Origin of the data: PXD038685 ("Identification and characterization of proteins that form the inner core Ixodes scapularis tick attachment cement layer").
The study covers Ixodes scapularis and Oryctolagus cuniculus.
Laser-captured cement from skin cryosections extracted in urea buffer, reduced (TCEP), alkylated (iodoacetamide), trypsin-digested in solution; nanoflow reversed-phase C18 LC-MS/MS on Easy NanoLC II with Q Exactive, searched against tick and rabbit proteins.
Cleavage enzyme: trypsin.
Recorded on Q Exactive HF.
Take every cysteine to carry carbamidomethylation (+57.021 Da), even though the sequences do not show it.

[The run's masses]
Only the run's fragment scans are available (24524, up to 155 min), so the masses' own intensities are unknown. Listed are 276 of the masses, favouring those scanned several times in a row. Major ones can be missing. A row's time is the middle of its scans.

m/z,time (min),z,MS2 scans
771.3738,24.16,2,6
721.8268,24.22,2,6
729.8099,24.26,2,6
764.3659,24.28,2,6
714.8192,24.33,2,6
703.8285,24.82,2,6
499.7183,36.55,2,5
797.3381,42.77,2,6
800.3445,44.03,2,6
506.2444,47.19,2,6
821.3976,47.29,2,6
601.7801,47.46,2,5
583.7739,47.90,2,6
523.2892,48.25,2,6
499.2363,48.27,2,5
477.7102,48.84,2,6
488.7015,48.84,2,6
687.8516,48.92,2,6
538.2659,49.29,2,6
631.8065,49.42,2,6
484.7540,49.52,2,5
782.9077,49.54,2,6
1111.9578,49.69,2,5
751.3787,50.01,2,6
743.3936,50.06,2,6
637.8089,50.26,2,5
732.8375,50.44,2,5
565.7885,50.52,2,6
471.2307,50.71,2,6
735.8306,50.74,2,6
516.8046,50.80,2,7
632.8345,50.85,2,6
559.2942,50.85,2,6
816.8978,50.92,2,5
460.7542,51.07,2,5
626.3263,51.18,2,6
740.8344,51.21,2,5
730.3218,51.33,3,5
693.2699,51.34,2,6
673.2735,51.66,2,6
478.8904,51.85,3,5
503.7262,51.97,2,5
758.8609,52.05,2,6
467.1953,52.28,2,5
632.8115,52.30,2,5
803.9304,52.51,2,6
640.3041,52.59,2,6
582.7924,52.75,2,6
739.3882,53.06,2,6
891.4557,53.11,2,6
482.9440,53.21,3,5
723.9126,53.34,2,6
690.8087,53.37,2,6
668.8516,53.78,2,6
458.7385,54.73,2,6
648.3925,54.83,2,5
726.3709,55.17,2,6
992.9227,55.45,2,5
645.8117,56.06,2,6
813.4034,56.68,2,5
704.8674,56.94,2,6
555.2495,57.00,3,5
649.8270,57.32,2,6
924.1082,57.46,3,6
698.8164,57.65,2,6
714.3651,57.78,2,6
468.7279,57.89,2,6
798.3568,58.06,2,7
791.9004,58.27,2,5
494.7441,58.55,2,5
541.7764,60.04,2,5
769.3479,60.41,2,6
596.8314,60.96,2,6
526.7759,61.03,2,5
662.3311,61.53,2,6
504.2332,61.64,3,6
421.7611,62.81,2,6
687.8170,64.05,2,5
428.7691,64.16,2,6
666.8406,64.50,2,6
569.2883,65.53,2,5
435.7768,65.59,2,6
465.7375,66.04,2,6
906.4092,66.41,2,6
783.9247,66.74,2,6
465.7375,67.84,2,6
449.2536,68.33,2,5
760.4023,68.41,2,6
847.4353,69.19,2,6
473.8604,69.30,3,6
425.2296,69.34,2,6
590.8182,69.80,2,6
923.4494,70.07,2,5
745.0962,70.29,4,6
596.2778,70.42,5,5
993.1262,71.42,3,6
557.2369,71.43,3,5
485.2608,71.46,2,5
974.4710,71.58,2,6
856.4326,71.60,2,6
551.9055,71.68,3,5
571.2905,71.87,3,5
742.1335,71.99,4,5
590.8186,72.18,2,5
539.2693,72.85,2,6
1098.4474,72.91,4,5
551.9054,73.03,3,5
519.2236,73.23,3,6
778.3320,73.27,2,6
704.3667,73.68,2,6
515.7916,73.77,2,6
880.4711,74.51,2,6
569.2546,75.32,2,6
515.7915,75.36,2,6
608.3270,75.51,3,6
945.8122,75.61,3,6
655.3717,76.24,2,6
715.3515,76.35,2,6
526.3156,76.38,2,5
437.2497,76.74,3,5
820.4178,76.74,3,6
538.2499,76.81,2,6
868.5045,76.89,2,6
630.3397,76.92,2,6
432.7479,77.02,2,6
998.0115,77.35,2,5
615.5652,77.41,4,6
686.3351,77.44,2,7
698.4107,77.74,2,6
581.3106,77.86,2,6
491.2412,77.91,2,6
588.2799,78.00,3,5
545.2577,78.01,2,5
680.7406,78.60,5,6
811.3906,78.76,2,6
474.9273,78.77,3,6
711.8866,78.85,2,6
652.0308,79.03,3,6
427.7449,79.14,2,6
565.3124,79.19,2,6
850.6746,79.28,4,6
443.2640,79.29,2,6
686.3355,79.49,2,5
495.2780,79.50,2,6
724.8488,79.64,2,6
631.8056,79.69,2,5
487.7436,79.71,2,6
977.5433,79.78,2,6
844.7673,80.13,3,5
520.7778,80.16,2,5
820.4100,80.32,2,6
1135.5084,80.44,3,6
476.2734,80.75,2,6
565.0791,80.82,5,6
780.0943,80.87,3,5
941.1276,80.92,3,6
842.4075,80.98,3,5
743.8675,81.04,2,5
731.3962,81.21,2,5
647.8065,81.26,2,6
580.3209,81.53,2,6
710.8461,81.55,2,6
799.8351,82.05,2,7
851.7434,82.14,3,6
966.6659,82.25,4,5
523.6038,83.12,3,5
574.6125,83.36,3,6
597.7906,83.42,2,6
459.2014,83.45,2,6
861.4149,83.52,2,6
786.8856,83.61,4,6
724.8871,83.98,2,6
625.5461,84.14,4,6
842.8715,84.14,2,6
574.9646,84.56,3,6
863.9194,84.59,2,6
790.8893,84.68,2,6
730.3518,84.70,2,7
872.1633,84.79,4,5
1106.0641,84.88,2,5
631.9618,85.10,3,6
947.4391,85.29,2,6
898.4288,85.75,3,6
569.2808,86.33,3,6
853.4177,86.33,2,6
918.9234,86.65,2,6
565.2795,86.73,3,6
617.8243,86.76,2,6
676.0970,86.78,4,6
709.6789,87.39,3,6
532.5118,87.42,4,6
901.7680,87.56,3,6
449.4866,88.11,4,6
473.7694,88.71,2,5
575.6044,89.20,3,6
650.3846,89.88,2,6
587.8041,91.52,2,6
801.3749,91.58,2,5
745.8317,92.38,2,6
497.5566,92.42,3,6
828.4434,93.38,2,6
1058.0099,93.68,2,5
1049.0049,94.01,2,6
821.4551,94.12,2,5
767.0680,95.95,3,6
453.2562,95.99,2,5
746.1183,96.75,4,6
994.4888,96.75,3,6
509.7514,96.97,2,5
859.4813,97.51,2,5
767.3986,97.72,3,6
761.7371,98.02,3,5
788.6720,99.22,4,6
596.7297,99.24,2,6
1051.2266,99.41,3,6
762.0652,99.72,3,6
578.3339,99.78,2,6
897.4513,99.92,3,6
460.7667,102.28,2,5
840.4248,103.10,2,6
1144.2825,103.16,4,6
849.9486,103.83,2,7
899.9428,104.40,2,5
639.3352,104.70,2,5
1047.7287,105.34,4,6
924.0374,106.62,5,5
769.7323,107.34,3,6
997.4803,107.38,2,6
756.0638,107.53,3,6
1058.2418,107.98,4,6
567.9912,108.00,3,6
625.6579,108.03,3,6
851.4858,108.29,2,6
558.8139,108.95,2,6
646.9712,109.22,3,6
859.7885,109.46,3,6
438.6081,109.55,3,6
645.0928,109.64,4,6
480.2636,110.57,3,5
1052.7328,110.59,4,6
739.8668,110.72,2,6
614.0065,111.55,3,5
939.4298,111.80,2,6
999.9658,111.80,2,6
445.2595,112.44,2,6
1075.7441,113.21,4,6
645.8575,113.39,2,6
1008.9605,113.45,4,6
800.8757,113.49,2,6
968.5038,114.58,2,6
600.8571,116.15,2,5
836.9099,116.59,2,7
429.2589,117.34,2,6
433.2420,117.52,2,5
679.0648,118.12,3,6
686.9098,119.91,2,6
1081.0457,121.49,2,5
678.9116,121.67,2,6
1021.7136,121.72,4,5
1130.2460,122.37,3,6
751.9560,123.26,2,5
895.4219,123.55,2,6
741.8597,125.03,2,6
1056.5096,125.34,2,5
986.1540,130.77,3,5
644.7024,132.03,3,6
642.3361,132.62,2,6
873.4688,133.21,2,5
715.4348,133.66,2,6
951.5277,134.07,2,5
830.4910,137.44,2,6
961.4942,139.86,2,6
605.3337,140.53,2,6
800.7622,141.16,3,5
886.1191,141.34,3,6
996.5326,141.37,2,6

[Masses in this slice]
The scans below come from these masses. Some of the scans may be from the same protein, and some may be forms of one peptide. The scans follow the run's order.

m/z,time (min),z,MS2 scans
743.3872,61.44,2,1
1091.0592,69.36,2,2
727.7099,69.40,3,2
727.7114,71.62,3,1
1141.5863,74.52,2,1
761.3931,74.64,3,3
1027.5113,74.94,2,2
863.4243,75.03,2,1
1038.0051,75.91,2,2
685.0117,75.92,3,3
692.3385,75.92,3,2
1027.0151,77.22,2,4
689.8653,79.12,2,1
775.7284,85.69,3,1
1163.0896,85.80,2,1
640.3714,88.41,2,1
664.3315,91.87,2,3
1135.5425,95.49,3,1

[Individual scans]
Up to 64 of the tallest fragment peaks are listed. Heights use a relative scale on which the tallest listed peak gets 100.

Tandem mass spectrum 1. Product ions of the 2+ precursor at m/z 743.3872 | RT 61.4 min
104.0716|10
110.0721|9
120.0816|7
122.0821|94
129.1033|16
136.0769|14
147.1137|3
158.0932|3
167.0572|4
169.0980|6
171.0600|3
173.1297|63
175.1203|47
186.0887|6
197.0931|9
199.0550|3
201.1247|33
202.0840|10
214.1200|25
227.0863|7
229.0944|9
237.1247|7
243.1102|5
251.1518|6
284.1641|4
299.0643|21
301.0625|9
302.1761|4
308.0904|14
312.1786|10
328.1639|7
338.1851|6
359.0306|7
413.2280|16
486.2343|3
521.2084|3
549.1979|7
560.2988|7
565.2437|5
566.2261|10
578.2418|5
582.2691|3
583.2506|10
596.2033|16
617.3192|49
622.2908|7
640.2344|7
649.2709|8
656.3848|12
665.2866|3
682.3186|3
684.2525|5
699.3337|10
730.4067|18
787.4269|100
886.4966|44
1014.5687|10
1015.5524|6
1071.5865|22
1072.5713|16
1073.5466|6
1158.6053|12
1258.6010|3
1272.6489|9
Rank 1: VNNSGQVGLGFTHR [near certain]
Fragment annotation: 175.1203 [y1] | 312.1786 [y2] | 413.2280 [y3] | 560.2988 [y4] | 617.3192 [y5] | 730.4067 [y6] | 787.4269 [y7] | 886.4966 [y8] | 1071.5865 [y10] | 1158.6053 [y11] | 1272.6489 [y12] | 214.1200 [b2] | 328.1639 [b3] | 1073.5466 [b11] | 158.0932 [y1-NH3] | 197.0931 [b2-NH3] | 582.2691 [b6-H2O] | 583.2506 [b6-NH3] | 682.3186 [b7-NH3] | 186.0887 [GQ internal] | 202.0840 [NS internal] | 229.0944 [NN internal] | 110.0721 [immonium H] | 120.0816 [immonium F]

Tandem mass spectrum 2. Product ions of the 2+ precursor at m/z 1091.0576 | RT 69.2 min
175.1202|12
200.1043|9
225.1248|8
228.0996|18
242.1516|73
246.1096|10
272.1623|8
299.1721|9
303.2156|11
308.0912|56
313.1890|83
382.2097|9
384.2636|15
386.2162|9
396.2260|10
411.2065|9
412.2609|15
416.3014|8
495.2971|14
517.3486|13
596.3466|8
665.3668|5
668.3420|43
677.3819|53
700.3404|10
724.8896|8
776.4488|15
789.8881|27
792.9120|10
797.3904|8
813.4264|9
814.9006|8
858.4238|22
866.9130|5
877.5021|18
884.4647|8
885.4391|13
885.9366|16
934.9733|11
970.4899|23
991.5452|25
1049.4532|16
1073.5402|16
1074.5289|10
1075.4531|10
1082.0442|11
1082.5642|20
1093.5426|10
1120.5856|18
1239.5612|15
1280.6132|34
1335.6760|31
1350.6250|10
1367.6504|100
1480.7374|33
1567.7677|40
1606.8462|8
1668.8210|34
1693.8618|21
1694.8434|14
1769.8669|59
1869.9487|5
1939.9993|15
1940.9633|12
Rank 1: LQAVTTSLSCENTVCTLRK [near certain]
Fragment annotation: 303.2156 [y2] | 416.3014 [y3] | 517.3486 [y4] | 677.3819 [y5] | 776.4488 [y6] | 877.5021 [y7] | 991.5452 [y8] | 1120.5856 [y9] | 1280.6132 [y10] | 1367.6504 [y11] | 1480.7374 [y12] | 1567.7677 [y13] | 1668.8210 [y14] | 1769.8669 [y15] | 885.4391 [y15²⁺] | 934.9733 [y16²⁺] | 970.4899 [y17²⁺] | 242.1516 [b2] | 313.1890 [b3] | 412.2609 [b4] | 1350.6250 [y11-NH3] | 225.1248 [b2-NH3] | 495.2971 [b5-H2O] | 596.3466 [b6-H2O] | 384.2636 [a4] | 1082.0442 [precursor-H2O²⁺] | 200.1043 [QA internal] | 272.1623 [AVT internal] | 299.1721 [QAV internal] | 885.9366 [y15²⁺ isotope]

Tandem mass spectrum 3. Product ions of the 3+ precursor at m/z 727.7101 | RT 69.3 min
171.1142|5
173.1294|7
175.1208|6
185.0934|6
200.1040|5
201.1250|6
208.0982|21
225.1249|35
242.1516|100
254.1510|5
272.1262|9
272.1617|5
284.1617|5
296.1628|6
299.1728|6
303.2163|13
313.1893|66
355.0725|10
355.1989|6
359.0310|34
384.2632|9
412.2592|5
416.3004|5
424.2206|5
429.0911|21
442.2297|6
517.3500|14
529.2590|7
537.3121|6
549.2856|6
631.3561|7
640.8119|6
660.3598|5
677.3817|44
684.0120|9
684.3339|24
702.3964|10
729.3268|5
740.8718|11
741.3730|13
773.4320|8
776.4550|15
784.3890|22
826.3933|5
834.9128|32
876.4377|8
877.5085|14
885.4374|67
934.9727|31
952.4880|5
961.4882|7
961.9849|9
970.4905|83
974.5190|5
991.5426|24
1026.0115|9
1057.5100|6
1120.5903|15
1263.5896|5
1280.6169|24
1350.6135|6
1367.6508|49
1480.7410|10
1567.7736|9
The same neutral mass as scan 2, at another charge and at about the same time. The peaks in common include that scan's y9, y10, y11, y12, y13, y15²⁺, y16²⁺ and y17²⁺.
Rank 1: LQAVTTSLSCENTVCTLRK [near certain]
Fragment annotation: 303.2163 [y2] | 416.3004 [y3] | 517.3500 [y4] | 677.3817 [y5] | 776.4550 [y6] | 991.5426 [y8] | 1120.5903 [y9] | 1280.6169 [y10] | 640.8119 [y10²⁺] | 1367.6508 [y11] | 684.3339 [y11²⁺] | 1480.7410 [y12] | 740.8718 [y12²⁺] | 1567.7736 [y13] | 784.3890 [y13²⁺] | 834.9128 [y14²⁺] | 885.4374 [y15²⁺] | 934.9727 [y16²⁺] | 970.4905 [y17²⁺] | 242.1516 [b2] | 313.1893 [b3] | 412.2592 [b4] | 660.3598 [y5-NH3] | 974.5190 [y8-NH3] | 1263.5896 [y10-NH3] | 1350.6135 [y11-NH3] | 826.3933 [y14-NH3²⁺] | 876.4377 [y15-H2O²⁺] | 961.4882 [y17-H2O²⁺] | 961.9849 [y17-NH3²⁺] | 1026.0115 [y18-NH3²⁺] | 225.1249 [b2-NH3] | 296.1628 [b3-NH3] | 384.2632 [a4] | 171.1142 [AV internal] | 173.1294 [VT-CO internal] | 200.1040 [QA internal] | 201.1250 [VT internal] | 254.1510 [AVT-H2O internal] | 272.1617 [AVT internal] | 299.1728 [QAV internal] | 741.3730 [y12²⁺ isotope]

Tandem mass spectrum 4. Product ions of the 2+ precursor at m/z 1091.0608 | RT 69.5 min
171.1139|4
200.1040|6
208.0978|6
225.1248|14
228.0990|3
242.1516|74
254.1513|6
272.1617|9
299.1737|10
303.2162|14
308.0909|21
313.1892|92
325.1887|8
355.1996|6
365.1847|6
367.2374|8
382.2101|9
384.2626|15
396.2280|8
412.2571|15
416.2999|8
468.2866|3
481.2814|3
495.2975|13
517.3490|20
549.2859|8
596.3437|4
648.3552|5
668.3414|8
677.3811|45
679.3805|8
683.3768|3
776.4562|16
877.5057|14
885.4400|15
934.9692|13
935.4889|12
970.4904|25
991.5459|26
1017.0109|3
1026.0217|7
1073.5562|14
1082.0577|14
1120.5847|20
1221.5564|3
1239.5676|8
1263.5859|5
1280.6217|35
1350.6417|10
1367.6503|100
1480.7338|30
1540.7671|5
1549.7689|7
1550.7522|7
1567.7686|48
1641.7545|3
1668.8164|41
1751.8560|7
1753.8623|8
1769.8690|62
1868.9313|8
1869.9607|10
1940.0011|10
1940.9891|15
The same neutral mass as scan 3, in a different charge state and at about the same time. Recurring here: scan 3's y9, y10, y11, y12, y13, y15²⁺, y16²⁺ and y17²⁺.
Rank 1: LQAVTTSLSCENTVCTLRK [near certain]
Fragment annotation: 303.2162 [y2] | 416.2999 [y3] | 517.3490 [y4] | 677.3811 [y5] | 776.4562 [y6] | 877.5057 [y7] | 991.5459 [y8] | 1120.5847 [y9] | 1280.6217 [y10] | 1367.6503 [y11] | 1480.7338 [y12] | 1567.7686 [y13] | 1668.8164 [y14] | 1769.8690 [y15] | 885.4400 [y15²⁺] | 1868.9313 [y16] | 934.9692 [y16²⁺] | 970.4904 [y17²⁺] | 242.1516 [b2] | 313.1892 [b3] | 412.2571 [b4] | 1263.5859 [y10-NH3] | 1549.7689 [y13-H2O] | 1550.7522 [y13-NH3] | 1751.8560 [y15-H2O] | 225.1248 [b2-NH3] | 495.2975 [b5-H2O] | 596.3437 [b6-H2O] | 683.3768 [b7-H2O] | 384.2626 [a4] | 1082.0577 [precursor-H2O²⁺] | 171.1139 [AV internal] | 200.1040 [QA internal] | 254.1513 [AVT-H2O internal] | 272.1617 [AVT internal] | 299.1737 [QAV internal]

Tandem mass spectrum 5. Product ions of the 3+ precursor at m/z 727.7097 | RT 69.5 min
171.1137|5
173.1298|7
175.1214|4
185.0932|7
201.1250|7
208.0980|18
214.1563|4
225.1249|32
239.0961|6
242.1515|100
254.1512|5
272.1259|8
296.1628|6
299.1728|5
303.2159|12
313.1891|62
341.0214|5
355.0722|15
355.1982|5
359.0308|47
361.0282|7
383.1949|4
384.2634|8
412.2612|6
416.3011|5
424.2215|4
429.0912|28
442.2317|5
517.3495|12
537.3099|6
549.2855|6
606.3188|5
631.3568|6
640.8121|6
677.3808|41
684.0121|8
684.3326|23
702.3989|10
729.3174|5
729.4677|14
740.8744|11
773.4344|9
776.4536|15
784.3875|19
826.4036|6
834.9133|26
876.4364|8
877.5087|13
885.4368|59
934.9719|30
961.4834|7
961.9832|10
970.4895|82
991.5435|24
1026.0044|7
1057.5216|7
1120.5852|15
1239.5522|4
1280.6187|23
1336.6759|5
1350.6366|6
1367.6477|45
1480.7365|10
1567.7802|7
Same neutral mass as scan 4, in a different charge state and at about the same time. Recurring here: that scan's y9, y10, y11, y12, y13, y15²⁺, y16²⁺ and y17²⁺.
Rank 1: LQAVTTSLSCENTVCTLRK [near certain]
Fragment annotation: 303.2159 [y2] | 416.3011 [y3] | 517.3495 [y4] | 677.3808 [y5] | 776.4536 [y6] | 991.5435 [y8] | 1120.5852 [y9] | 1280.6187 [y10] | 640.8121 [y10²⁺] | 1367.6477 [y11] | 684.3326 [y11²⁺] | 1480.7365 [y12] | 740.8744 [y12²⁺] | 1567.7802 [y13] | 784.3875 [y13²⁺] | 834.9133 [y14²⁺] | 885.4368 [y15²⁺] | 934.9719 [y16²⁺] | 970.4895 [y17²⁺] | 242.1515 [b2] | 313.1891 [b3] | 412.2612 [b4] | 1350.6366 [y11-NH3] | 826.4036 [y14-NH3²⁺] | 876.4364 [y15-H2O²⁺] | 961.4834 [y17-H2O²⁺] | 961.9832 [y17-NH3²⁺] | 1026.0044 [y18-NH3²⁺] | 225.1249 [b2-NH3] | 296.1628 [b3-NH3] | 214.1563 [a2] | 384.2634 [a4] | 171.1137 [AV internal] | 173.1298 [VT-CO internal] | 201.1250 [VT internal] | 299.1728 [QAV internal]

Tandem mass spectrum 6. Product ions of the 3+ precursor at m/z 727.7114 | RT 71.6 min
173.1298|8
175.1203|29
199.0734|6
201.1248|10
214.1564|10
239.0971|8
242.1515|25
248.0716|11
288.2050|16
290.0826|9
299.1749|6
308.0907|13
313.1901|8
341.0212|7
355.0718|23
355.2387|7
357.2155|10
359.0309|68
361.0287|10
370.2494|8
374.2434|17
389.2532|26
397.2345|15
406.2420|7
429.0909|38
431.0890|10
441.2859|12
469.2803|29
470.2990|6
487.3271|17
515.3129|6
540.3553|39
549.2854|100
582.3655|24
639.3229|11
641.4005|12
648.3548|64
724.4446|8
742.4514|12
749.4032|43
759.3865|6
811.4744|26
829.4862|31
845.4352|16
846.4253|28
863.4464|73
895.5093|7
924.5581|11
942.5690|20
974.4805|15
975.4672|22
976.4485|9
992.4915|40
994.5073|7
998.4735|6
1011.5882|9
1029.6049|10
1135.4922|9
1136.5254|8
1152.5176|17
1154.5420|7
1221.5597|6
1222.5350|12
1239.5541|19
Rank 1: KLQAVTTSLSCENTVCTLR [near certain]
Fragment annotation: 175.1203 [y1] | 288.2050 [y2] | 389.2532 [y3] | 549.2854 [y4] | 648.3548 [y5] | 749.4032 [y6] | 863.4464 [y7] | 992.4915 [y8] | 1152.5176 [y9] | 1239.5541 [y10] | 370.2494 [b3] | 441.2859 [b4] | 540.3553 [b5] | 641.4005 [b6] | 742.4514 [b7] | 829.4862 [b8] | 942.5690 [b9] | 1029.6049 [b10] | 845.4352 [y7-H2O] | 846.4253 [y7-NH3] | 974.4805 [y8-H2O] | 975.4672 [y8-NH3] | 1135.4922 [y9-NH3] | 1222.5350 [y10-NH3] | 724.4446 [b7-H2O] | 811.4744 [b8-H2O] | 406.2420 [b8-H2O²⁺] | 924.5581 [b9-H2O] | 1011.5882 [b10-H2O] | 173.1298 [VT-CO internal] | 201.1248 [VT internal] | 214.1564 [LQ-CO internal] | 242.1515 [LQ internal] | 248.0716 [SC internal] | 290.0826 [CE internal] | 299.1749 [QAV internal] | 313.1901 [LQA internal]

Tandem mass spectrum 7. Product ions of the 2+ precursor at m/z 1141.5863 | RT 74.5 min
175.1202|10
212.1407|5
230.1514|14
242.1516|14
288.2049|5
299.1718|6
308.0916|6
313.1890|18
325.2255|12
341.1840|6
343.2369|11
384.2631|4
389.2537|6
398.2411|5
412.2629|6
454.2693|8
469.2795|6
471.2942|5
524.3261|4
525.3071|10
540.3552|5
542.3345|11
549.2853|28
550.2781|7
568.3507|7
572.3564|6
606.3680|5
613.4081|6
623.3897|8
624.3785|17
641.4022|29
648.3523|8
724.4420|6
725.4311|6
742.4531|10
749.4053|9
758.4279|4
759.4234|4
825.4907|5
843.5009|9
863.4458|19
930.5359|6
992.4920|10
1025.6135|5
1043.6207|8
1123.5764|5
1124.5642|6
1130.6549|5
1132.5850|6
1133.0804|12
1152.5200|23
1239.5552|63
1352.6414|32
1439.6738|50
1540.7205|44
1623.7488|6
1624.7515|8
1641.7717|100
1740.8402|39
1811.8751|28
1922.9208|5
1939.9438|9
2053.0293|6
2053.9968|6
Against scan 6, the neutral mass is about 101.05 Da heavier. Shared peaks include scan 6's y3, y4, y5, y6, y7, y8, y9 and y10. Moved by the same mass: scan 6's b3 to 471.2942 (b4 here), b4 to 542.3345 (b5 here), b5 to 641.4022 (b6 here), b6 to 742.4531 (b7 here), b7 to 843.5009 (b8 here).
Rank 1: TKLQAVTTSLSCENTVCTLR [near certain]
Fragment annotation: 175.1202 [y1] | 288.2049 [y2] | 389.2537 [y3] | 549.2853 [y4] | 648.3523 [y5] | 749.4053 [y6] | 863.4458 [y7] | 992.4920 [y8] | 1152.5200 [y9] | 1239.5552 [y10] | 1352.6414 [y11] | 1439.6738 [y12] | 1540.7205 [y13] | 1641.7717 [y14] | 1740.8402 [y15] | 1811.8751 [y16] | 1939.9438 [y17] | 2053.0293 [y18] | 230.1514 [b2] | 343.2369 [b3] | 471.2942 [b4] | 542.3345 [b5] | 641.4022 [b6] | 742.4531 [b7] | 843.5009 [b8] | 930.5359 [b9] | 1043.6207 [b10] | 1130.6549 [b11] | 1623.7488 [y14-H2O] | 1624.7515 [y14-NH3] | 1922.9208 [y17-NH3] | 212.1407 [b2-H2O] | 325.2255 [b3-H2O] | 454.2693 [b4-NH3] | 524.3261 [b5-H2O] | 525.3071 [b5-NH3] | 623.3897 [b6-H2O] | 624.3785 [b6-NH3] | 724.4420 [b7-H2O] | 725.4311 [b7-NH3] | 825.4907 [b8-H2O] | 1025.6135 [b10-H2O] | 613.4081 [a6] | 1132.5850 [precursor-H2O²⁺] | 1133.0804 [precursor-NH3²⁺] | 242.1516 [LQ internal] | 299.1718 [QAV internal] | 313.1890 [LQA internal]

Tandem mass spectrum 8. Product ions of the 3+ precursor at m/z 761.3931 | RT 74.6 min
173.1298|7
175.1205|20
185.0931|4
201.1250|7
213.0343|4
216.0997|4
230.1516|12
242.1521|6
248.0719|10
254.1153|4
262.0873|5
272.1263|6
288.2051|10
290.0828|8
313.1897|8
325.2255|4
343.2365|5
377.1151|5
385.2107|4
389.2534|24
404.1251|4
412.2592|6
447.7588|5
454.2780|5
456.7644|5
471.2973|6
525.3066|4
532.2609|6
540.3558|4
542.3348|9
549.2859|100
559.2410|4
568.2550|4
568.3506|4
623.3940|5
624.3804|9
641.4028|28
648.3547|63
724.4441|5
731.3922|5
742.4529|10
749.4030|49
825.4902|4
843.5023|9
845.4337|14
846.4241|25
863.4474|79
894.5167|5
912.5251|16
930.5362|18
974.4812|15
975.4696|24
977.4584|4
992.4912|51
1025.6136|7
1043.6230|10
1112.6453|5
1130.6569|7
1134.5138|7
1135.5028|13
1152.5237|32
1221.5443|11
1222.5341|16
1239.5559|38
The same neutral mass as scan 7, at another charge and at about the same time. The peaks in common include scan 7's y3, y4, y5, y6, y7, y8, y9 and y10.
Rank 1: TKLQAVTTSLSCENTVCTLR [near certain]
Fragment annotation: 175.1205 [y1] | 288.2051 [y2] | 389.2534 [y3] | 549.2859 [y4] | 648.3547 [y5] | 749.4030 [y6] | 863.4474 [y7] | 992.4912 [y8] | 1152.5237 [y9] | 1239.5559 [y10] | 230.1516 [b2] | 343.2365 [b3] | 471.2973 [b4] | 542.3348 [b5] | 641.4028 [b6] | 742.4529 [b7] | 843.5023 [b8] | 930.5362 [b9] | 1043.6230 [b10] | 1130.6569 [b11] | 532.2609 [y4-NH3] | 731.3922 [y6-H2O] | 845.4337 [y7-H2O] | 846.4241 [y7-NH3] | 974.4812 [y8-H2O] | 975.4696 [y8-NH3] | 1134.5138 [y9-H2O] | 1135.5028 [y9-NH3] | 568.2550 [y9-NH3²⁺] | 1221.5443 [y10-H2O] | 1222.5341 [y10-NH3] | 325.2255 [b3-H2O] | 525.3066 [b5-NH3] | 623.3940 [b6-H2O] | 624.3804 [b6-NH3] | 724.4441 [b7-H2O] | 825.4902 [b8-H2O] | 912.5251 [b9-H2O] | 456.7644 [b9-H2O²⁺] | 1025.6136 [b10-H2O] | 1112.6453 [b11-H2O] | 173.1298 [VT-CO internal] | 201.1250 [VT internal] | 216.0997 [NT internal] | 242.1521 [LQ internal] | 248.0719 [SC internal] | 262.0873 [CT internal] | 290.0828 [CE internal] | 313.1897 [LQA internal] | 377.1151 [SCE internal] | 404.1251 [CEN internal] | 412.2592 [LQAV internal]

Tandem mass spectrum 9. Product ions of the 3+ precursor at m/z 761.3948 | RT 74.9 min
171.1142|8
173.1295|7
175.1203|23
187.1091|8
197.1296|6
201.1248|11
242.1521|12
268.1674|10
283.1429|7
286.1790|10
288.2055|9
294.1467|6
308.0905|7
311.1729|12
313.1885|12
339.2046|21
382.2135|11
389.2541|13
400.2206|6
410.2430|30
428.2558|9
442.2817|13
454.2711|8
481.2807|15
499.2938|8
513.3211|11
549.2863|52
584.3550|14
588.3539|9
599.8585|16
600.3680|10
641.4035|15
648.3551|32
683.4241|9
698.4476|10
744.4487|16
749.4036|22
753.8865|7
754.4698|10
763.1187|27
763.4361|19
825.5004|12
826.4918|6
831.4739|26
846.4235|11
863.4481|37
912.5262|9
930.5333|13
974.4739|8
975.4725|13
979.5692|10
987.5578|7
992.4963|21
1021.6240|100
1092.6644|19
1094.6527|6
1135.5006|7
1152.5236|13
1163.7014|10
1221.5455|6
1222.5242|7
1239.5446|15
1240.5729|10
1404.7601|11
Same neutral mass as scan 7, in a different charge state and at about the same time. Shared peaks include that scan's y2, y3, y4, y5, y6, y7, y8 and y9.
Rank 1: TKLQAVTTSLSCENTVCTLR [near certain]
Fragment annotation: 175.1203 [y1] | 288.2055 [y2] | 389.2541 [y3] | 549.2863 [y4] | 648.3551 [y5] | 749.4036 [y6] | 863.4481 [y7] | 992.4963 [y8] | 1152.5236 [y9] | 641.4035 [b6] | 930.5333 [b9] | 846.4235 [y7-NH3] | 974.4739 [y8-H2O] | 975.4725 [y8-NH3] | 1135.5006 [y9-NH3] | 1221.5455 [y10-H2O] | 1222.5242 [y10-NH3] | 454.2711 [b4-NH3] | 912.5262 [b9-H2O] | 313.1885 [LQA internal] | 400.2206 [QAVT internal]

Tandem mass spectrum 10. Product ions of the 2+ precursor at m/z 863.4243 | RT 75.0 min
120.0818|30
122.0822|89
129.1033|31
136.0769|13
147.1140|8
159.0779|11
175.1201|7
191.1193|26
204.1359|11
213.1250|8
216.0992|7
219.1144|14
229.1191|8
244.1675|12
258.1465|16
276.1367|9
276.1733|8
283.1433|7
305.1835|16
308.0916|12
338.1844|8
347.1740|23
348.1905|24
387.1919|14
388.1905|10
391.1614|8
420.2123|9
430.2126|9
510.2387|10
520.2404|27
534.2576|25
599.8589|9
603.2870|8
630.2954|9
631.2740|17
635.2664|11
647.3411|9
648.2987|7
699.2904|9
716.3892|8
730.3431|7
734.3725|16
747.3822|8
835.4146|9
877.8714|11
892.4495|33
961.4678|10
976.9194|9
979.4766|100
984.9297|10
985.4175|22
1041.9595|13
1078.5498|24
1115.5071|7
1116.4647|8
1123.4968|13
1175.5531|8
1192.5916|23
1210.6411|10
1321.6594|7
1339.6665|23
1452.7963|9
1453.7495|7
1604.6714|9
Rank 1: TGVEFNVSGTSLNDTGK [near certain]
Fragment annotation: 147.1140 [y1] | 204.1359 [y2] | 305.1835 [y3] | 420.2123 [y4] | 647.3411 [y6] | 734.3725 [y7] | 835.4146 [y8] | 892.4495 [y9] | 979.4766 [y10] | 1078.5498 [y11] | 1339.6665 [y13] | 159.0779 [b2] | 258.1465 [b3] | 387.1919 [b4] | 534.2576 [b5] | 648.2987 [b6] | 747.3822 [b7] | 1192.5916 [b12] | 129.1033 [y1-H2O] | 961.4678 [y10-H2O] | 1321.6594 [y13-H2O] | 630.2954 [b6-H2O] | 631.2740 [b6-NH3] | 730.3431 [b7-NH3] | 1175.5531 [b12-NH3] | 229.1191 [VE internal] | 391.1614 [EFN internal] | 120.0818 [immonium F]

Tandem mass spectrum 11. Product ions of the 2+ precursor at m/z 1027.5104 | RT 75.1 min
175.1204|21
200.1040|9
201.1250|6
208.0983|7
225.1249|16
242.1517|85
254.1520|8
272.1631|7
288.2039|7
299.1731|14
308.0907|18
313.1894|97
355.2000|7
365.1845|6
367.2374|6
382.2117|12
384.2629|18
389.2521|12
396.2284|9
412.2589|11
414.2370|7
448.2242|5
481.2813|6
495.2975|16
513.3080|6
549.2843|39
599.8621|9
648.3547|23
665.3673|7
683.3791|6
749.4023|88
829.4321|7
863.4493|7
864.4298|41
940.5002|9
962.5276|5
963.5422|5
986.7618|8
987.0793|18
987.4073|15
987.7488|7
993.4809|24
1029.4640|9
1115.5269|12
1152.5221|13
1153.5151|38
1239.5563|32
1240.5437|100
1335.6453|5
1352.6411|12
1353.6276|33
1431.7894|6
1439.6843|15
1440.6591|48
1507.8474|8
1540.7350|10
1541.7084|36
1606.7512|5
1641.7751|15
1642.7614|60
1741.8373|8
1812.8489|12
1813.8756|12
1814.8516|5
Compared with scan 2, this peptide measures about 127.09 Da lighter. Shared peaks include that scan's b2, b3 and b4. Shifted by that mass: scan 2's y9 to 993.4809 (y8 here), y10 to 1153.5151 (y9 here), y11 to 1240.5437 (y10 here), y12 to 1353.6276 (y11 here), y13 to 1440.6591 (y12 here).
Rank 1: LQAVTTSLSCEN(+0.98)TVCTLR [near certain]
Fragment annotation: 175.1204 [y1] | 288.2039 [y2] | 389.2521 [y3] | 549.2843 [y4] | 648.3547 [y5] | 749.4023 [y6] | 864.4298 [y7] | 993.4809 [y8] | 1153.5151 [y9] | 1240.5437 [y10] | 1353.6276 [y11] | 1440.6591 [y12] | 1541.7084 [y13] | 1642.7614 [y14] | 1741.8373 [y15] | 1812.8489 [y16] | 242.1517 [b2] | 313.1894 [b3] | 412.2589 [b4] | 513.3080 [b5] | 225.1249 [b2-NH3] | 495.2975 [b5-H2O] | 683.3791 [b7-H2O] | 384.2629 [a4] | 200.1040 [QA internal] | 201.1250 [VT internal] | 254.1520 [AVT-H2O internal] | 272.1631 [AVT internal] | 299.1731 [QAV internal]

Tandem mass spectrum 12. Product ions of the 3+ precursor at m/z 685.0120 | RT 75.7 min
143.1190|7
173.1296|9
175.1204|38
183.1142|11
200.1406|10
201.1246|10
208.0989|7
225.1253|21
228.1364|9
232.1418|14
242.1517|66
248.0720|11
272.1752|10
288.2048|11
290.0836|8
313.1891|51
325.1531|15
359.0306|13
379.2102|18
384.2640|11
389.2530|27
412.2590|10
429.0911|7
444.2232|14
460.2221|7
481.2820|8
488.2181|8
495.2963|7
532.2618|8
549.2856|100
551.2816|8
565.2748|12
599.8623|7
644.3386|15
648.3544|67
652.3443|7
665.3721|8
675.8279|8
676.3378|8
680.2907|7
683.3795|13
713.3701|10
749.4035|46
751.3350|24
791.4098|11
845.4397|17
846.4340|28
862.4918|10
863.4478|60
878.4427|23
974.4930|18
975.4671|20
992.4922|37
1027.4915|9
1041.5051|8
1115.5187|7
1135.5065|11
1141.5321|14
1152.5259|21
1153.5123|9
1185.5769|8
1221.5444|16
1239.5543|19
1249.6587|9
Against scan 11, the neutral mass is about 0.99 Da lighter. Shared peaks include that scan's b3, b4, y1, y2, y3, y4, y5 and y6. Shifted by that mass: that scan's y7 to 863.4478, y8 to 992.4922, y9 to 1152.5259, y10 to 1239.5543.
Rank 1: LQAVTTSLSCENTVCTLR [near certain]
Fragment annotation: 175.1204 [y1] | 288.2048 [y2] | 389.2530 [y3] | 549.2856 [y4] | 648.3544 [y5] | 749.4035 [y6] | 863.4478 [y7] | 992.4922 [y8] | 1152.5259 [y9] | 1239.5543 [y10] | 242.1517 [b2] | 313.1891 [b3] | 412.2590 [b4] | 532.2618 [y4-NH3] | 845.4397 [y7-H2O] | 975.4671 [y8-NH3] | 1221.5444 [y10-H2O] | 225.1253 [b2-NH3] | 495.2963 [b5-H2O] | 683.3795 [b7-H2O] | 384.2640 [a4] | 173.1296 [VT-CO internal] | 183.1142 [VT-H2O internal] | 201.1246 [VT internal] | 248.0720 [SC internal] | 290.0836 [CE internal]

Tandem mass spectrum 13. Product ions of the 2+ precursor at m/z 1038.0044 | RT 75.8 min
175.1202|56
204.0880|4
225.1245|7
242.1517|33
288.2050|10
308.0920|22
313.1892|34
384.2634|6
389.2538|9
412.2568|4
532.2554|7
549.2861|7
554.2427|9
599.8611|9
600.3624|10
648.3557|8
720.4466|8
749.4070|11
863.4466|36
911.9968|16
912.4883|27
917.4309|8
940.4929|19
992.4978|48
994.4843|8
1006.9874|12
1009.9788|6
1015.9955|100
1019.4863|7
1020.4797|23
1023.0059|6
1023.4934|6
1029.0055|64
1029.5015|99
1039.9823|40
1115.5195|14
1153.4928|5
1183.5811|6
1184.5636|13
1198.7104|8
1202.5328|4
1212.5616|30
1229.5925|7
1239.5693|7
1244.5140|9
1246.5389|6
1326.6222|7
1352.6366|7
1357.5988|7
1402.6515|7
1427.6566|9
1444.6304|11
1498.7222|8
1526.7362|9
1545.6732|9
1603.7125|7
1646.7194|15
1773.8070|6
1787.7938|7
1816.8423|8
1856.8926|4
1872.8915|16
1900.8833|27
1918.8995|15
Rank 1: no peptide assigned

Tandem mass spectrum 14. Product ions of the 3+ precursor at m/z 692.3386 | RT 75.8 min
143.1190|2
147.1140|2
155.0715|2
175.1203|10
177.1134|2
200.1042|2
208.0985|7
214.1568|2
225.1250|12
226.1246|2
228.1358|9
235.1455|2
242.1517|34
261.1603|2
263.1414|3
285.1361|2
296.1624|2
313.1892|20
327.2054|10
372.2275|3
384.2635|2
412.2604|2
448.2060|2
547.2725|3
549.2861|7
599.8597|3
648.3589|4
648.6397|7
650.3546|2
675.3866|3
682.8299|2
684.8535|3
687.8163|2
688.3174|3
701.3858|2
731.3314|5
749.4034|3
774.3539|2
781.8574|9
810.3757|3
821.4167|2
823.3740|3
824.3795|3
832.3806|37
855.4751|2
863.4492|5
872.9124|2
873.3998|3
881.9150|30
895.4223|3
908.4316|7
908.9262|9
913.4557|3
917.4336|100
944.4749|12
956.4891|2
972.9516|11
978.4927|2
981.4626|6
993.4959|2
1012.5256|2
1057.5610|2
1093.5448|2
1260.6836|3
Relative to scan 12, this peptide measures about 21.98 Da heavier. The peaks in common include that scan's b2, b3, b4, y1, y4, y5, y6 and y7.
Rank 1: LQAVTTSLSCENTVCTLR plus a sodium ion in place of a proton (+21.982 Da), site not determined [very likely]
Fragment annotation: 175.1203 [y1] | 549.2861 [y4] | 648.3589 [y5] | 749.4034 [y6] | 863.4492 [y7] | 687.8163 [y11²⁺] | 731.3314 [y12²⁺] | 781.8574 [y13²⁺] | 832.3806 [y14²⁺] | 881.9150 [y15²⁺] | 917.4336 [y16²⁺] | 981.4626 [y17²⁺] | 242.1517 [b2] | 313.1892 [b3] | 412.2604 [b4] | 701.3858 [b7] | 372.2275 [y3-NH3] | 823.3740 [y14-H2O²⁺] | 872.9124 [y15-H2O²⁺] | 873.3998 [y15-NH3²⁺] | 908.4316 [y16-H2O²⁺] | 908.9262 [y16-NH3²⁺] | 972.9516 [y17-NH3²⁺] | 225.1250 [b2-NH3] | 296.1624 [b3-NH3] | 214.1568 [a2] | 384.2635 [a4] | 200.1042 [QA internal] | 688.3174 [y11²⁺ isotope]

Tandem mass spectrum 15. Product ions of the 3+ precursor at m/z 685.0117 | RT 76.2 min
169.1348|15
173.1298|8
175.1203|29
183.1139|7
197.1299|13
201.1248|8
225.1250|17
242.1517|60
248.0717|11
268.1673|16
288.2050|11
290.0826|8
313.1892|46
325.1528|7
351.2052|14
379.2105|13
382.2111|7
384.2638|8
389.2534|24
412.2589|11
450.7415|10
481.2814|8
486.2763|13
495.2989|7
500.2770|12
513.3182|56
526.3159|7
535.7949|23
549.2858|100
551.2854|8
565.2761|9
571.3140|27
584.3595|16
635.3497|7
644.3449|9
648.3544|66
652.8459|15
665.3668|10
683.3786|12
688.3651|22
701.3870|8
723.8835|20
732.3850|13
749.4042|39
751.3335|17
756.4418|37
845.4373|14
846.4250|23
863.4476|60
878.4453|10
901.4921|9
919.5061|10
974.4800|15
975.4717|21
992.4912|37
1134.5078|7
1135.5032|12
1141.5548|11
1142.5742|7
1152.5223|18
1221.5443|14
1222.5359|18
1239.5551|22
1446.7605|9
The same precursor as scan 12. The peaks in common include that scan's y3, y4, y5, y6, y7, y8, y9 and y10.
Rank 1: LQAVTTSLSCENTVCTLR [near certain]
Fragment annotation: 175.1203 [y1] | 288.2050 [y2] | 389.2534 [y3] | 549.2858 [y4] | 648.3544 [y5] | 749.4042 [y6] | 863.4476 [y7] | 992.4912 [y8] | 1152.5223 [y9] | 1239.5551 [y10] | 242.1517 [b2] | 313.1892 [b3] | 412.2589 [b4] | 701.3870 [b7] | 845.4373 [y7-H2O] | 846.4250 [y7-NH3] | 974.4800 [y8-H2O] | 975.4717 [y8-NH3] | 1134.5078 [y9-H2O] | 1135.5032 [y9-NH3] | 1221.5443 [y10-H2O] | 1222.5359 [y10-NH3] | 225.1250 [b2-NH3] | 495.2989 [b5-H2O] | 683.3786 [b7-H2O] | 384.2638 [a4] | 173.1298 [VT-CO internal] | 183.1139 [VT-H2O internal] | 201.1248 [VT internal] | 248.0717 [SC internal] | 290.0826 [CE internal]

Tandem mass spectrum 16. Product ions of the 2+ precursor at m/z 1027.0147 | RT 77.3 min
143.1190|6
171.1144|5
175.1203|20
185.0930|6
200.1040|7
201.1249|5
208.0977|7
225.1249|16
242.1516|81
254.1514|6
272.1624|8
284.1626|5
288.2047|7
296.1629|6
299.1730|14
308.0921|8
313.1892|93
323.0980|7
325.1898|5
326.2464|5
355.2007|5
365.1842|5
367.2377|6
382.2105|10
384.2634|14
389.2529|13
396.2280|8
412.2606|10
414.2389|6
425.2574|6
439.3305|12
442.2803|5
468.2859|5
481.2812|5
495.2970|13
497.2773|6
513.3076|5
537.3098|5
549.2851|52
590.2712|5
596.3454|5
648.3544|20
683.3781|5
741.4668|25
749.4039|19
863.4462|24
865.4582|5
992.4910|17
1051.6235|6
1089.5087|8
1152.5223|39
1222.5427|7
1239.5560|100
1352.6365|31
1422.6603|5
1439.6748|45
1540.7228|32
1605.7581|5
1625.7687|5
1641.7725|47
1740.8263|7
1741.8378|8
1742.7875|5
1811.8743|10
The same neutral mass as scan 12, at another charge, but 2 min later. Recurring here: scan 12's y3, y4, y5, y6, y7, y8, y9 and y10.
Rank 1: LQAVTTSLSCENTVCTLR [near certain]
Fragment annotation: 175.1203 [y1] | 288.2047 [y2] | 389.2529 [y3] | 549.2851 [y4] | 648.3544 [y5] | 749.4039 [y6] | 863.4462 [y7] | 992.4910 [y8] | 1152.5223 [y9] | 1239.5560 [y10] | 1352.6365 [y11] | 1439.6748 [y12] | 1540.7228 [y13] | 1641.7725 [y14] | 1740.8263 [y15] | 1811.8743 [y16] | 242.1516 [b2] | 313.1892 [b3] | 412.2606 [b4] | 513.3076 [b5] | 225.1249 [b2-NH3] | 296.1629 [b3-NH3] | 495.2970 [b5-H2O] | 596.3454 [b6-H2O] | 683.3781 [b7-H2O] | 384.2634 [a4] | 143.1190 [AV-CO internal] | 171.1144 [AV internal] | 200.1040 [QA internal] | 201.1249 [VT internal] | 254.1514 [AVT-H2O internal] | 272.1624 [AVT internal] | 299.1730 [QAV internal] | 1741.8378 [y15 isotope]

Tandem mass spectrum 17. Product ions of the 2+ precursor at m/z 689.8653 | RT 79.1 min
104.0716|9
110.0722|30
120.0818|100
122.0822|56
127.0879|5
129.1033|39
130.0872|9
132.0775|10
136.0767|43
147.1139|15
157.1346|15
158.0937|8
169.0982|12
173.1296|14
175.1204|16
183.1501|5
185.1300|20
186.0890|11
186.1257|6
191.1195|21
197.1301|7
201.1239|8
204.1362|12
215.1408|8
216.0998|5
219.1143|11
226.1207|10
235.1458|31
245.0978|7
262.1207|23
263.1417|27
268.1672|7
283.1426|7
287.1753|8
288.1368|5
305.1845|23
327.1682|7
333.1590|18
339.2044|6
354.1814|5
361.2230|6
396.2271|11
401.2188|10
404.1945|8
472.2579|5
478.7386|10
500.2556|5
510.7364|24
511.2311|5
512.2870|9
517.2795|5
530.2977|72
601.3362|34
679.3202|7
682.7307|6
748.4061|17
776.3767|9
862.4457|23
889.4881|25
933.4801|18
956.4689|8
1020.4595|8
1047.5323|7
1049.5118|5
Rank 1: LAFNANFAPQTGK [near certain]
Fragment annotation: 147.1139 [y1] | 204.1362 [y2] | 305.1845 [y3] | 530.2977 [y5] | 601.3362 [y6] | 748.4061 [y7] | 862.4457 [y8] | 933.4801 [y9] | 1047.5323 [y10] | 185.1300 [b2] | 517.2795 [b5] | 129.1033 [y1-H2O] | 130.0872 [y1-NH3] | 186.1257 [y2-H2O] | 287.1753 [y3-H2O] | 512.2870 [y5-H2O] | 500.2556 [b5-NH3] | 157.1346 [a2] | 327.1682 [PQT internal] | 333.1590 [AFN internal] | 404.1945 [AFNA internal] | 120.0818 [immonium F]

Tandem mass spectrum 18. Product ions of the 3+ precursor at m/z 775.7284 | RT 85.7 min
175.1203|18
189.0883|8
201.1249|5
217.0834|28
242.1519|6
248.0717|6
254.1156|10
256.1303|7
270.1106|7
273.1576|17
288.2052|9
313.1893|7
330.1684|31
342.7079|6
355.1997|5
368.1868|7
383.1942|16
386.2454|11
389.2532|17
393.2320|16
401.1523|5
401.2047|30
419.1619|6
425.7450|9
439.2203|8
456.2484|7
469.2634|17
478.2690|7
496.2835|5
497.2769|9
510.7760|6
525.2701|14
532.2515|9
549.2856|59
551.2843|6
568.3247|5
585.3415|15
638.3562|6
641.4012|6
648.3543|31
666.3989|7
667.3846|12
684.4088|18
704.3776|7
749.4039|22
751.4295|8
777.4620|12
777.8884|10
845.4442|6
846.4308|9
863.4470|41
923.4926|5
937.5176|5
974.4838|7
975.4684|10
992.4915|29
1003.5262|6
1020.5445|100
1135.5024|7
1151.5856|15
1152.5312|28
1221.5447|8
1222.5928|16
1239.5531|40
Relative to scan 9, this peptide measures about 43.00 Da heavier. Recurring here: scan 9's y2, y3, y4, y5, y6, y7, y8 and y9. Moved by the same mass: scan 9's b6 to 684.4088.
Rank 1: TK(+43.01)LQAVTTSLSCENTVCTLR [toss-up]; else (+43.01)-TKLQAVTTSLSCENTVCTLR [long shot]
These differ only in where the modification sits.
Fragment annotation under the best match: 175.1203 [y1] | 288.2052 [y2] | 389.2532 [y3] | 549.2856 [y4] | 648.3543 [y5] | 749.4039 [y6] | 863.4470 [y7] | 992.4915 [y8] | 1152.5312 [y9] | 1239.5531 [y10] | 273.1576 [b2] | 386.2454 [b3] | 585.3415 [b5] | 684.4088 [b6] | 342.7079 [b6²⁺] | 393.2320 [b7²⁺] | 845.4442 [y7-H2O] | 974.4838 [y8-H2O] | 975.4684 [y8-NH3] | 1135.5024 [y9-NH3] | 1221.5447 [y10-H2O] | 256.1303 [b2-NH3] | 497.2769 [b4-NH3] | 666.3989 [b6-H2O] | 667.3846 [b6-NH3] | 478.2690 [b9-H2O²⁺] | 189.0883 [TS internal] | 201.1249 [VT internal] | 242.1519 [LQ internal] | 248.0717 [SC internal] | 313.1893 [LQA internal]

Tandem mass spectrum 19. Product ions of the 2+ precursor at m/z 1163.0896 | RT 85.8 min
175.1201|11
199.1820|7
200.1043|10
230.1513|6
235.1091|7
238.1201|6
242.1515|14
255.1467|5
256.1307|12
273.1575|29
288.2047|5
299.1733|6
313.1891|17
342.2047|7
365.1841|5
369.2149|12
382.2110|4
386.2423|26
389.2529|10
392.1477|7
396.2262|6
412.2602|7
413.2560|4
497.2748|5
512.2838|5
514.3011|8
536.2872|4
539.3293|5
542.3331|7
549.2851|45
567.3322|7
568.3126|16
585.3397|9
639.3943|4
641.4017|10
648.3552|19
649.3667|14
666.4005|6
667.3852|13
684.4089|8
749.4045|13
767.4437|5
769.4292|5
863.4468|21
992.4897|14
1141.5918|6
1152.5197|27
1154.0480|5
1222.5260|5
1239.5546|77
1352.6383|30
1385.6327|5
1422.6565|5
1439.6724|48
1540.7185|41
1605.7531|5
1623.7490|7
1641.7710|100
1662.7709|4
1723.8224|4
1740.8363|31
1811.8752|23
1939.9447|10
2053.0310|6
Against scan 9, this peptide measures about 43.00 Da heavier. The peaks in common include scan 9's y2, y3, y4, y5, y6, y7, y8 and y9. Shifted by that mass: that scan's b6 to 684.4089.
Rank 1: TK(+43.01)LQAVTTSLSCENTVCTLR [very likely]
Fragment annotation: 175.1201 [y1] | 288.2047 [y2] | 389.2529 [y3] | 549.2851 [y4] | 648.3552 [y5] | 749.4045 [y6] | 863.4468 [y7] | 992.4897 [y8] | 1152.5197 [y9] | 1239.5546 [y10] | 1352.6383 [y11] | 1439.6724 [y12] | 1540.7185 [y13] | 1641.7710 [y14] | 1740.8363 [y15] | 1811.8752 [y16] | 1939.9447 [y17] | 2053.0310 [y18] | 273.1575 [b2] | 386.2423 [b3] | 514.3011 [b4] | 585.3397 [b5] | 684.4089 [b6] | 1222.5260 [y10-NH3] | 1422.6565 [y12-NH3] | 1623.7490 [y14-H2O] | 1723.8224 [y15-NH3] | 255.1467 [b2-H2O] | 256.1307 [b2-NH3] | 369.2149 [b3-NH3] | 497.2748 [b4-NH3] | 567.3322 [b5-H2O] | 568.3126 [b5-NH3] | 666.4005 [b6-H2O] | 667.3852 [b6-NH3] | 767.4437 [b7-H2O] | 200.1043 [QA internal] | 242.1515 [LQ internal] | 299.1733 [QAV internal] | 313.1891 [LQA internal] | 412.2602 [LQAV internal] | 413.2560 [K(+43.01)LQ internal]

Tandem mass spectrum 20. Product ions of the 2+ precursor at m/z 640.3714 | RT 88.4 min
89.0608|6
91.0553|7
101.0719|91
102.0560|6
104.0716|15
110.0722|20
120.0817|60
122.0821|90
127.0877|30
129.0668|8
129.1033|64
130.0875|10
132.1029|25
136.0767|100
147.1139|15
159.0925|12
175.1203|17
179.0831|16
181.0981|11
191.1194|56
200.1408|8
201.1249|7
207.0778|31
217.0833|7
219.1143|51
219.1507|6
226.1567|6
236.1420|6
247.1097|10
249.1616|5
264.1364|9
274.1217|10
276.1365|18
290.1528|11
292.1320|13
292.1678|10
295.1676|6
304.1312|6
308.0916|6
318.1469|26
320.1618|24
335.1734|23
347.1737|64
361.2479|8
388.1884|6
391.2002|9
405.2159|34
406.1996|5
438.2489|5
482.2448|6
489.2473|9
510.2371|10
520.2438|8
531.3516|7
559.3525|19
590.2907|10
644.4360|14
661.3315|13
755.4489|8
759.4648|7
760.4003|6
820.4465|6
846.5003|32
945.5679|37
Rank 1: YK(+43.01)VSDLGLTLK [likely]; else (+43.01)-YKVSDLGLTLK [long shot]
These differ only in where the modification sits.
Fragment annotation under the best match: 147.1139 [y1] | 361.2479 [y3] | 531.3516 [y5] | 644.4360 [y6] | 759.4648 [y7] | 846.5003 [y8] | 945.5679 [y9] | 335.1734 [b2] | 129.1033 [y1-H2O] | 130.0875 [y1-NH3] | 318.1469 [b2-NH3] | 136.0767 [immonium Y]

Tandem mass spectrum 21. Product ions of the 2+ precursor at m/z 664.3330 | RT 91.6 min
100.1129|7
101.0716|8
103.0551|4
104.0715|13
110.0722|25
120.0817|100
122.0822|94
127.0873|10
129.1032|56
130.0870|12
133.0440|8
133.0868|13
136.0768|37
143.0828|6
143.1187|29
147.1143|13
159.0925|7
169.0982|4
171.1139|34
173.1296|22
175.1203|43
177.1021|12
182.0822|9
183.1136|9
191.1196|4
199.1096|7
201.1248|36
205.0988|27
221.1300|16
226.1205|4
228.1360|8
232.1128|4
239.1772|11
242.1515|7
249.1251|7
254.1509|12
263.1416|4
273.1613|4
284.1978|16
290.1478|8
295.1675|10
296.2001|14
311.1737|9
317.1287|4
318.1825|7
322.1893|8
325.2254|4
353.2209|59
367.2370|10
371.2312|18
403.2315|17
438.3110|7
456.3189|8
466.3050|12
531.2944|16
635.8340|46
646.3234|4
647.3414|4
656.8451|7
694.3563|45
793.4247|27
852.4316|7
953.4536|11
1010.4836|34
Rank 1: FGLGCVYQLDR [near certain]
Fragment annotation: 175.1203 [y1] | 290.1478 [y2] | 403.2315 [y3] | 531.2944 [y4] | 694.3563 [y5] | 793.4247 [y6] | 953.4536 [y7] | 1010.4836 [y8] | 205.0988 [b2] | 318.1825 [b3] | 177.1021 [a2] | 228.1360 [GLG internal] | 317.1287 [GCV internal] | 101.0716 [immonium Q] | 120.0817 [immonium F] | 133.0440 [immonium C(cam)] | 136.0768 [immonium Y]

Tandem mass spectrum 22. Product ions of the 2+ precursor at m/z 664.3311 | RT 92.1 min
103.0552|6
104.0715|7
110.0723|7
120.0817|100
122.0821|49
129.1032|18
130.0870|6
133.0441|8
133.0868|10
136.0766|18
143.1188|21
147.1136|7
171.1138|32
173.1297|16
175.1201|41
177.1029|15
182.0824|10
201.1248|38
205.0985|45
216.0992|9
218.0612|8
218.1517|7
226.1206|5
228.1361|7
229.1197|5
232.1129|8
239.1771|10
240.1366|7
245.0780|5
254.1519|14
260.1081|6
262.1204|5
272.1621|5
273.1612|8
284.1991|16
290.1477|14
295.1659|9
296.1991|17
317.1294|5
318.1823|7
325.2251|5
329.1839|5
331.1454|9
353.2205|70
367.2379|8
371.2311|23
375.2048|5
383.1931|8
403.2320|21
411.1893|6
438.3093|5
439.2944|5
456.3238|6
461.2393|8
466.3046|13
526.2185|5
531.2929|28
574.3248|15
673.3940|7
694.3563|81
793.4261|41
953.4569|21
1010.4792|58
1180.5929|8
The same precursor as scan 21. The peaks in common include scan 21's y1, y2, y3, y4, y5, y6, y7 and y8.
Rank 1: FGLGCVYQLDR [near certain]
Fragment annotation: 175.1201 [y1] | 290.1477 [y2] | 403.2320 [y3] | 531.2929 [y4] | 694.3563 [y5] | 793.4261 [y6] | 953.4569 [y7] | 1010.4792 [y8] | 1180.5929 [y10] | 205.0985 [b2] | 318.1823 [b3] | 375.2048 [b4] | 177.1029 [a2] | 143.1188 [GL-CO internal] | 171.1138 [GL internal] | 201.1248 [LD-CO internal] | 218.0612 [GC internal] | 228.1361 [GLG internal] | 229.1197 [LD internal] | 232.1129 [CV-CO internal] | 260.1081 [CV internal] | 317.1294 [GCV internal] | 331.1454 [LGC internal] | 120.0817 [immonium F] | 133.0441 [immonium C(cam)] | 136.0766 [immonium Y]

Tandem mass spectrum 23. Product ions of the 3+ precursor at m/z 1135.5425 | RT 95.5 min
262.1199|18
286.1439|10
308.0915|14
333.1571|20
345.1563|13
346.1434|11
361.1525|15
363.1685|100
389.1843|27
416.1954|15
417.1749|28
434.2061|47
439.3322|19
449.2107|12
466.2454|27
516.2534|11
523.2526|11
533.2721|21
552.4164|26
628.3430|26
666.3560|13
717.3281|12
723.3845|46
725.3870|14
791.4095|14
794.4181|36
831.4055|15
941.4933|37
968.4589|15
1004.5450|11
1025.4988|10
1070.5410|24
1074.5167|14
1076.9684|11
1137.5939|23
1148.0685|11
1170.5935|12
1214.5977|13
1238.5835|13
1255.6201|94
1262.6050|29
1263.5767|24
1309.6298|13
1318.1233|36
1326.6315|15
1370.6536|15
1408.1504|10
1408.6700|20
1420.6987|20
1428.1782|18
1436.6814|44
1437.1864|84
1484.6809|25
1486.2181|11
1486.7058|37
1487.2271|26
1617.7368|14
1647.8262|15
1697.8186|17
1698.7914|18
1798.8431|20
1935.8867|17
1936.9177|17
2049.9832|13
Rank 1: TNFAVGYQGGDFVLHTNVNDGQEFAGSIYQR [near certain]
Fragment annotation: 466.2454 [y3] | 666.3560 [y5] | 723.3845 [y6] | 794.4181 [y7] | 941.4933 [y8] | 1070.5410 [y9] | 1255.6201 [y11] | 1370.6536 [y12] | 1484.6809 [y13] | 1697.8186 [y15] | 1798.8431 [y16] | 1935.8867 [y17] | 968.4589 [y17²⁺] | 1074.5167 [y19²⁺] | 1148.0685 [y20²⁺] | 1262.6050 [y23²⁺] | 1326.6315 [y24²⁺] | 1408.1504 [y25²⁺] | 1436.6814 [y26²⁺] | 1486.2181 [y27²⁺] | 363.1685 [b3] | 434.2061 [b4] | 533.2721 [b5] | 449.2107 [y3-NH3] | 1238.5835 [y11-NH3] | 1318.1233 [y24-NH3²⁺] | 1428.1782 [y26-NH3²⁺] | 345.1563 [b3-H2O] | 346.1434 [b3-NH3] | 416.1954 [b4-H2O] | 417.1749 [b4-NH3] | 516.2534 [b5-NH3] | 262.1199 [NF internal] | 333.1571 [NFA internal] | 1437.1864 [y26²⁺ isotope]

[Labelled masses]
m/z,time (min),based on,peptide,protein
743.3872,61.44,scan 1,VNNSGQVGLGFTHR,"Voltage-dependent anion-selective channel, putative (B7P5X8)"
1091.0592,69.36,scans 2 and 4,LQAVTTSLSCENTVCTLRK,Microplusin preprotein-like (Q4PMP5)
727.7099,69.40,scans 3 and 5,LQAVTTSLSCENTVCTLRK,Microplusin preprotein-like (Q4PMP5)
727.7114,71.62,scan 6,KLQAVTTSLSCENTVCTLR,Microplusin preprotein-like (Q4PMP5)
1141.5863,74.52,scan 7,TKLQAVTTSLSCENTVCTLR,Microplusin preprotein-like (Q4PMP5)
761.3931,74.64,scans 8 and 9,TKLQAVTTSLSCENTVCTLR,Microplusin preprotein-like (Q4PMP5)
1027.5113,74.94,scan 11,LQAVTTSLSCEN(+0.98)TVCTLR,Microplusin preprotein-like (Q4PMP5)
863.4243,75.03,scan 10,TGVEFNVSGTSLNDTGK,"Voltage-dependent anion-selective channel, putative (B7P5X8)"
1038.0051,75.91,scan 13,no label,-
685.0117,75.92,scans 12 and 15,LQAVTTSLSCENTVCTLR,Microplusin preprotein-like (Q4PMP5)
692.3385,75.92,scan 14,LQAVTTSLSCENTVCTLR with a sodium ion in place of a proton (+21.982 Da); the site is not settled,Microplusin preprotein-like (Q4PMP5)
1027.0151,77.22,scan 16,LQAVTTSLSCENTVCTLR,Microplusin preprotein-like (Q4PMP5)
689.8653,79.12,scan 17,LAFNANFAPQTGK,"Voltage-dependent anion-selective channel, putative (B7P5X8)"
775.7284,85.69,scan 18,TK(+43.01)LQAVTTSLSCENTVCTLR (site uncertain),Microplusin preprotein-like (Q4PMP5)
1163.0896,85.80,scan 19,TK(+43.01)LQAVTTSLSCENTVCTLR,Microplusin preprotein-like (Q4PMP5)
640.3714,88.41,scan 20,YK(+43.01)VSDLGLTLK (site uncertain),"Voltage-dependent anion-selective channel, putative (B7P5X8)"
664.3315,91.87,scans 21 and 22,FGLGCVYQLDR,"Voltage-dependent anion-selective channel, putative (B7P5X8)"
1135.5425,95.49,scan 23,TNFAVGYQGGDFVLHTNVNDGQEFAGSIYQR,"Voltage-dependent anion-selective channel, putative (B7P5X8)"

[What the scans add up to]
- Scans 1, 10, 17, 20, 21, 22 and 23: 6 peptides of Voltage-dependent anion-selective channel, putative (IscW_ISCW000781, B7P5X8). These scans cover residues 36-52, 61-71, 96-108, 166-196, 218-228 and 236-249 of its 282 residues.
- Scans 2, 3, 4, 5, 6, 7, 8, 9, 11, 12, 14, 15, 16, 18 and 19: 4 peptides of Microplusin preprotein-like (Q4PMP5). These scans cover residues 61-81 of its 124 residues.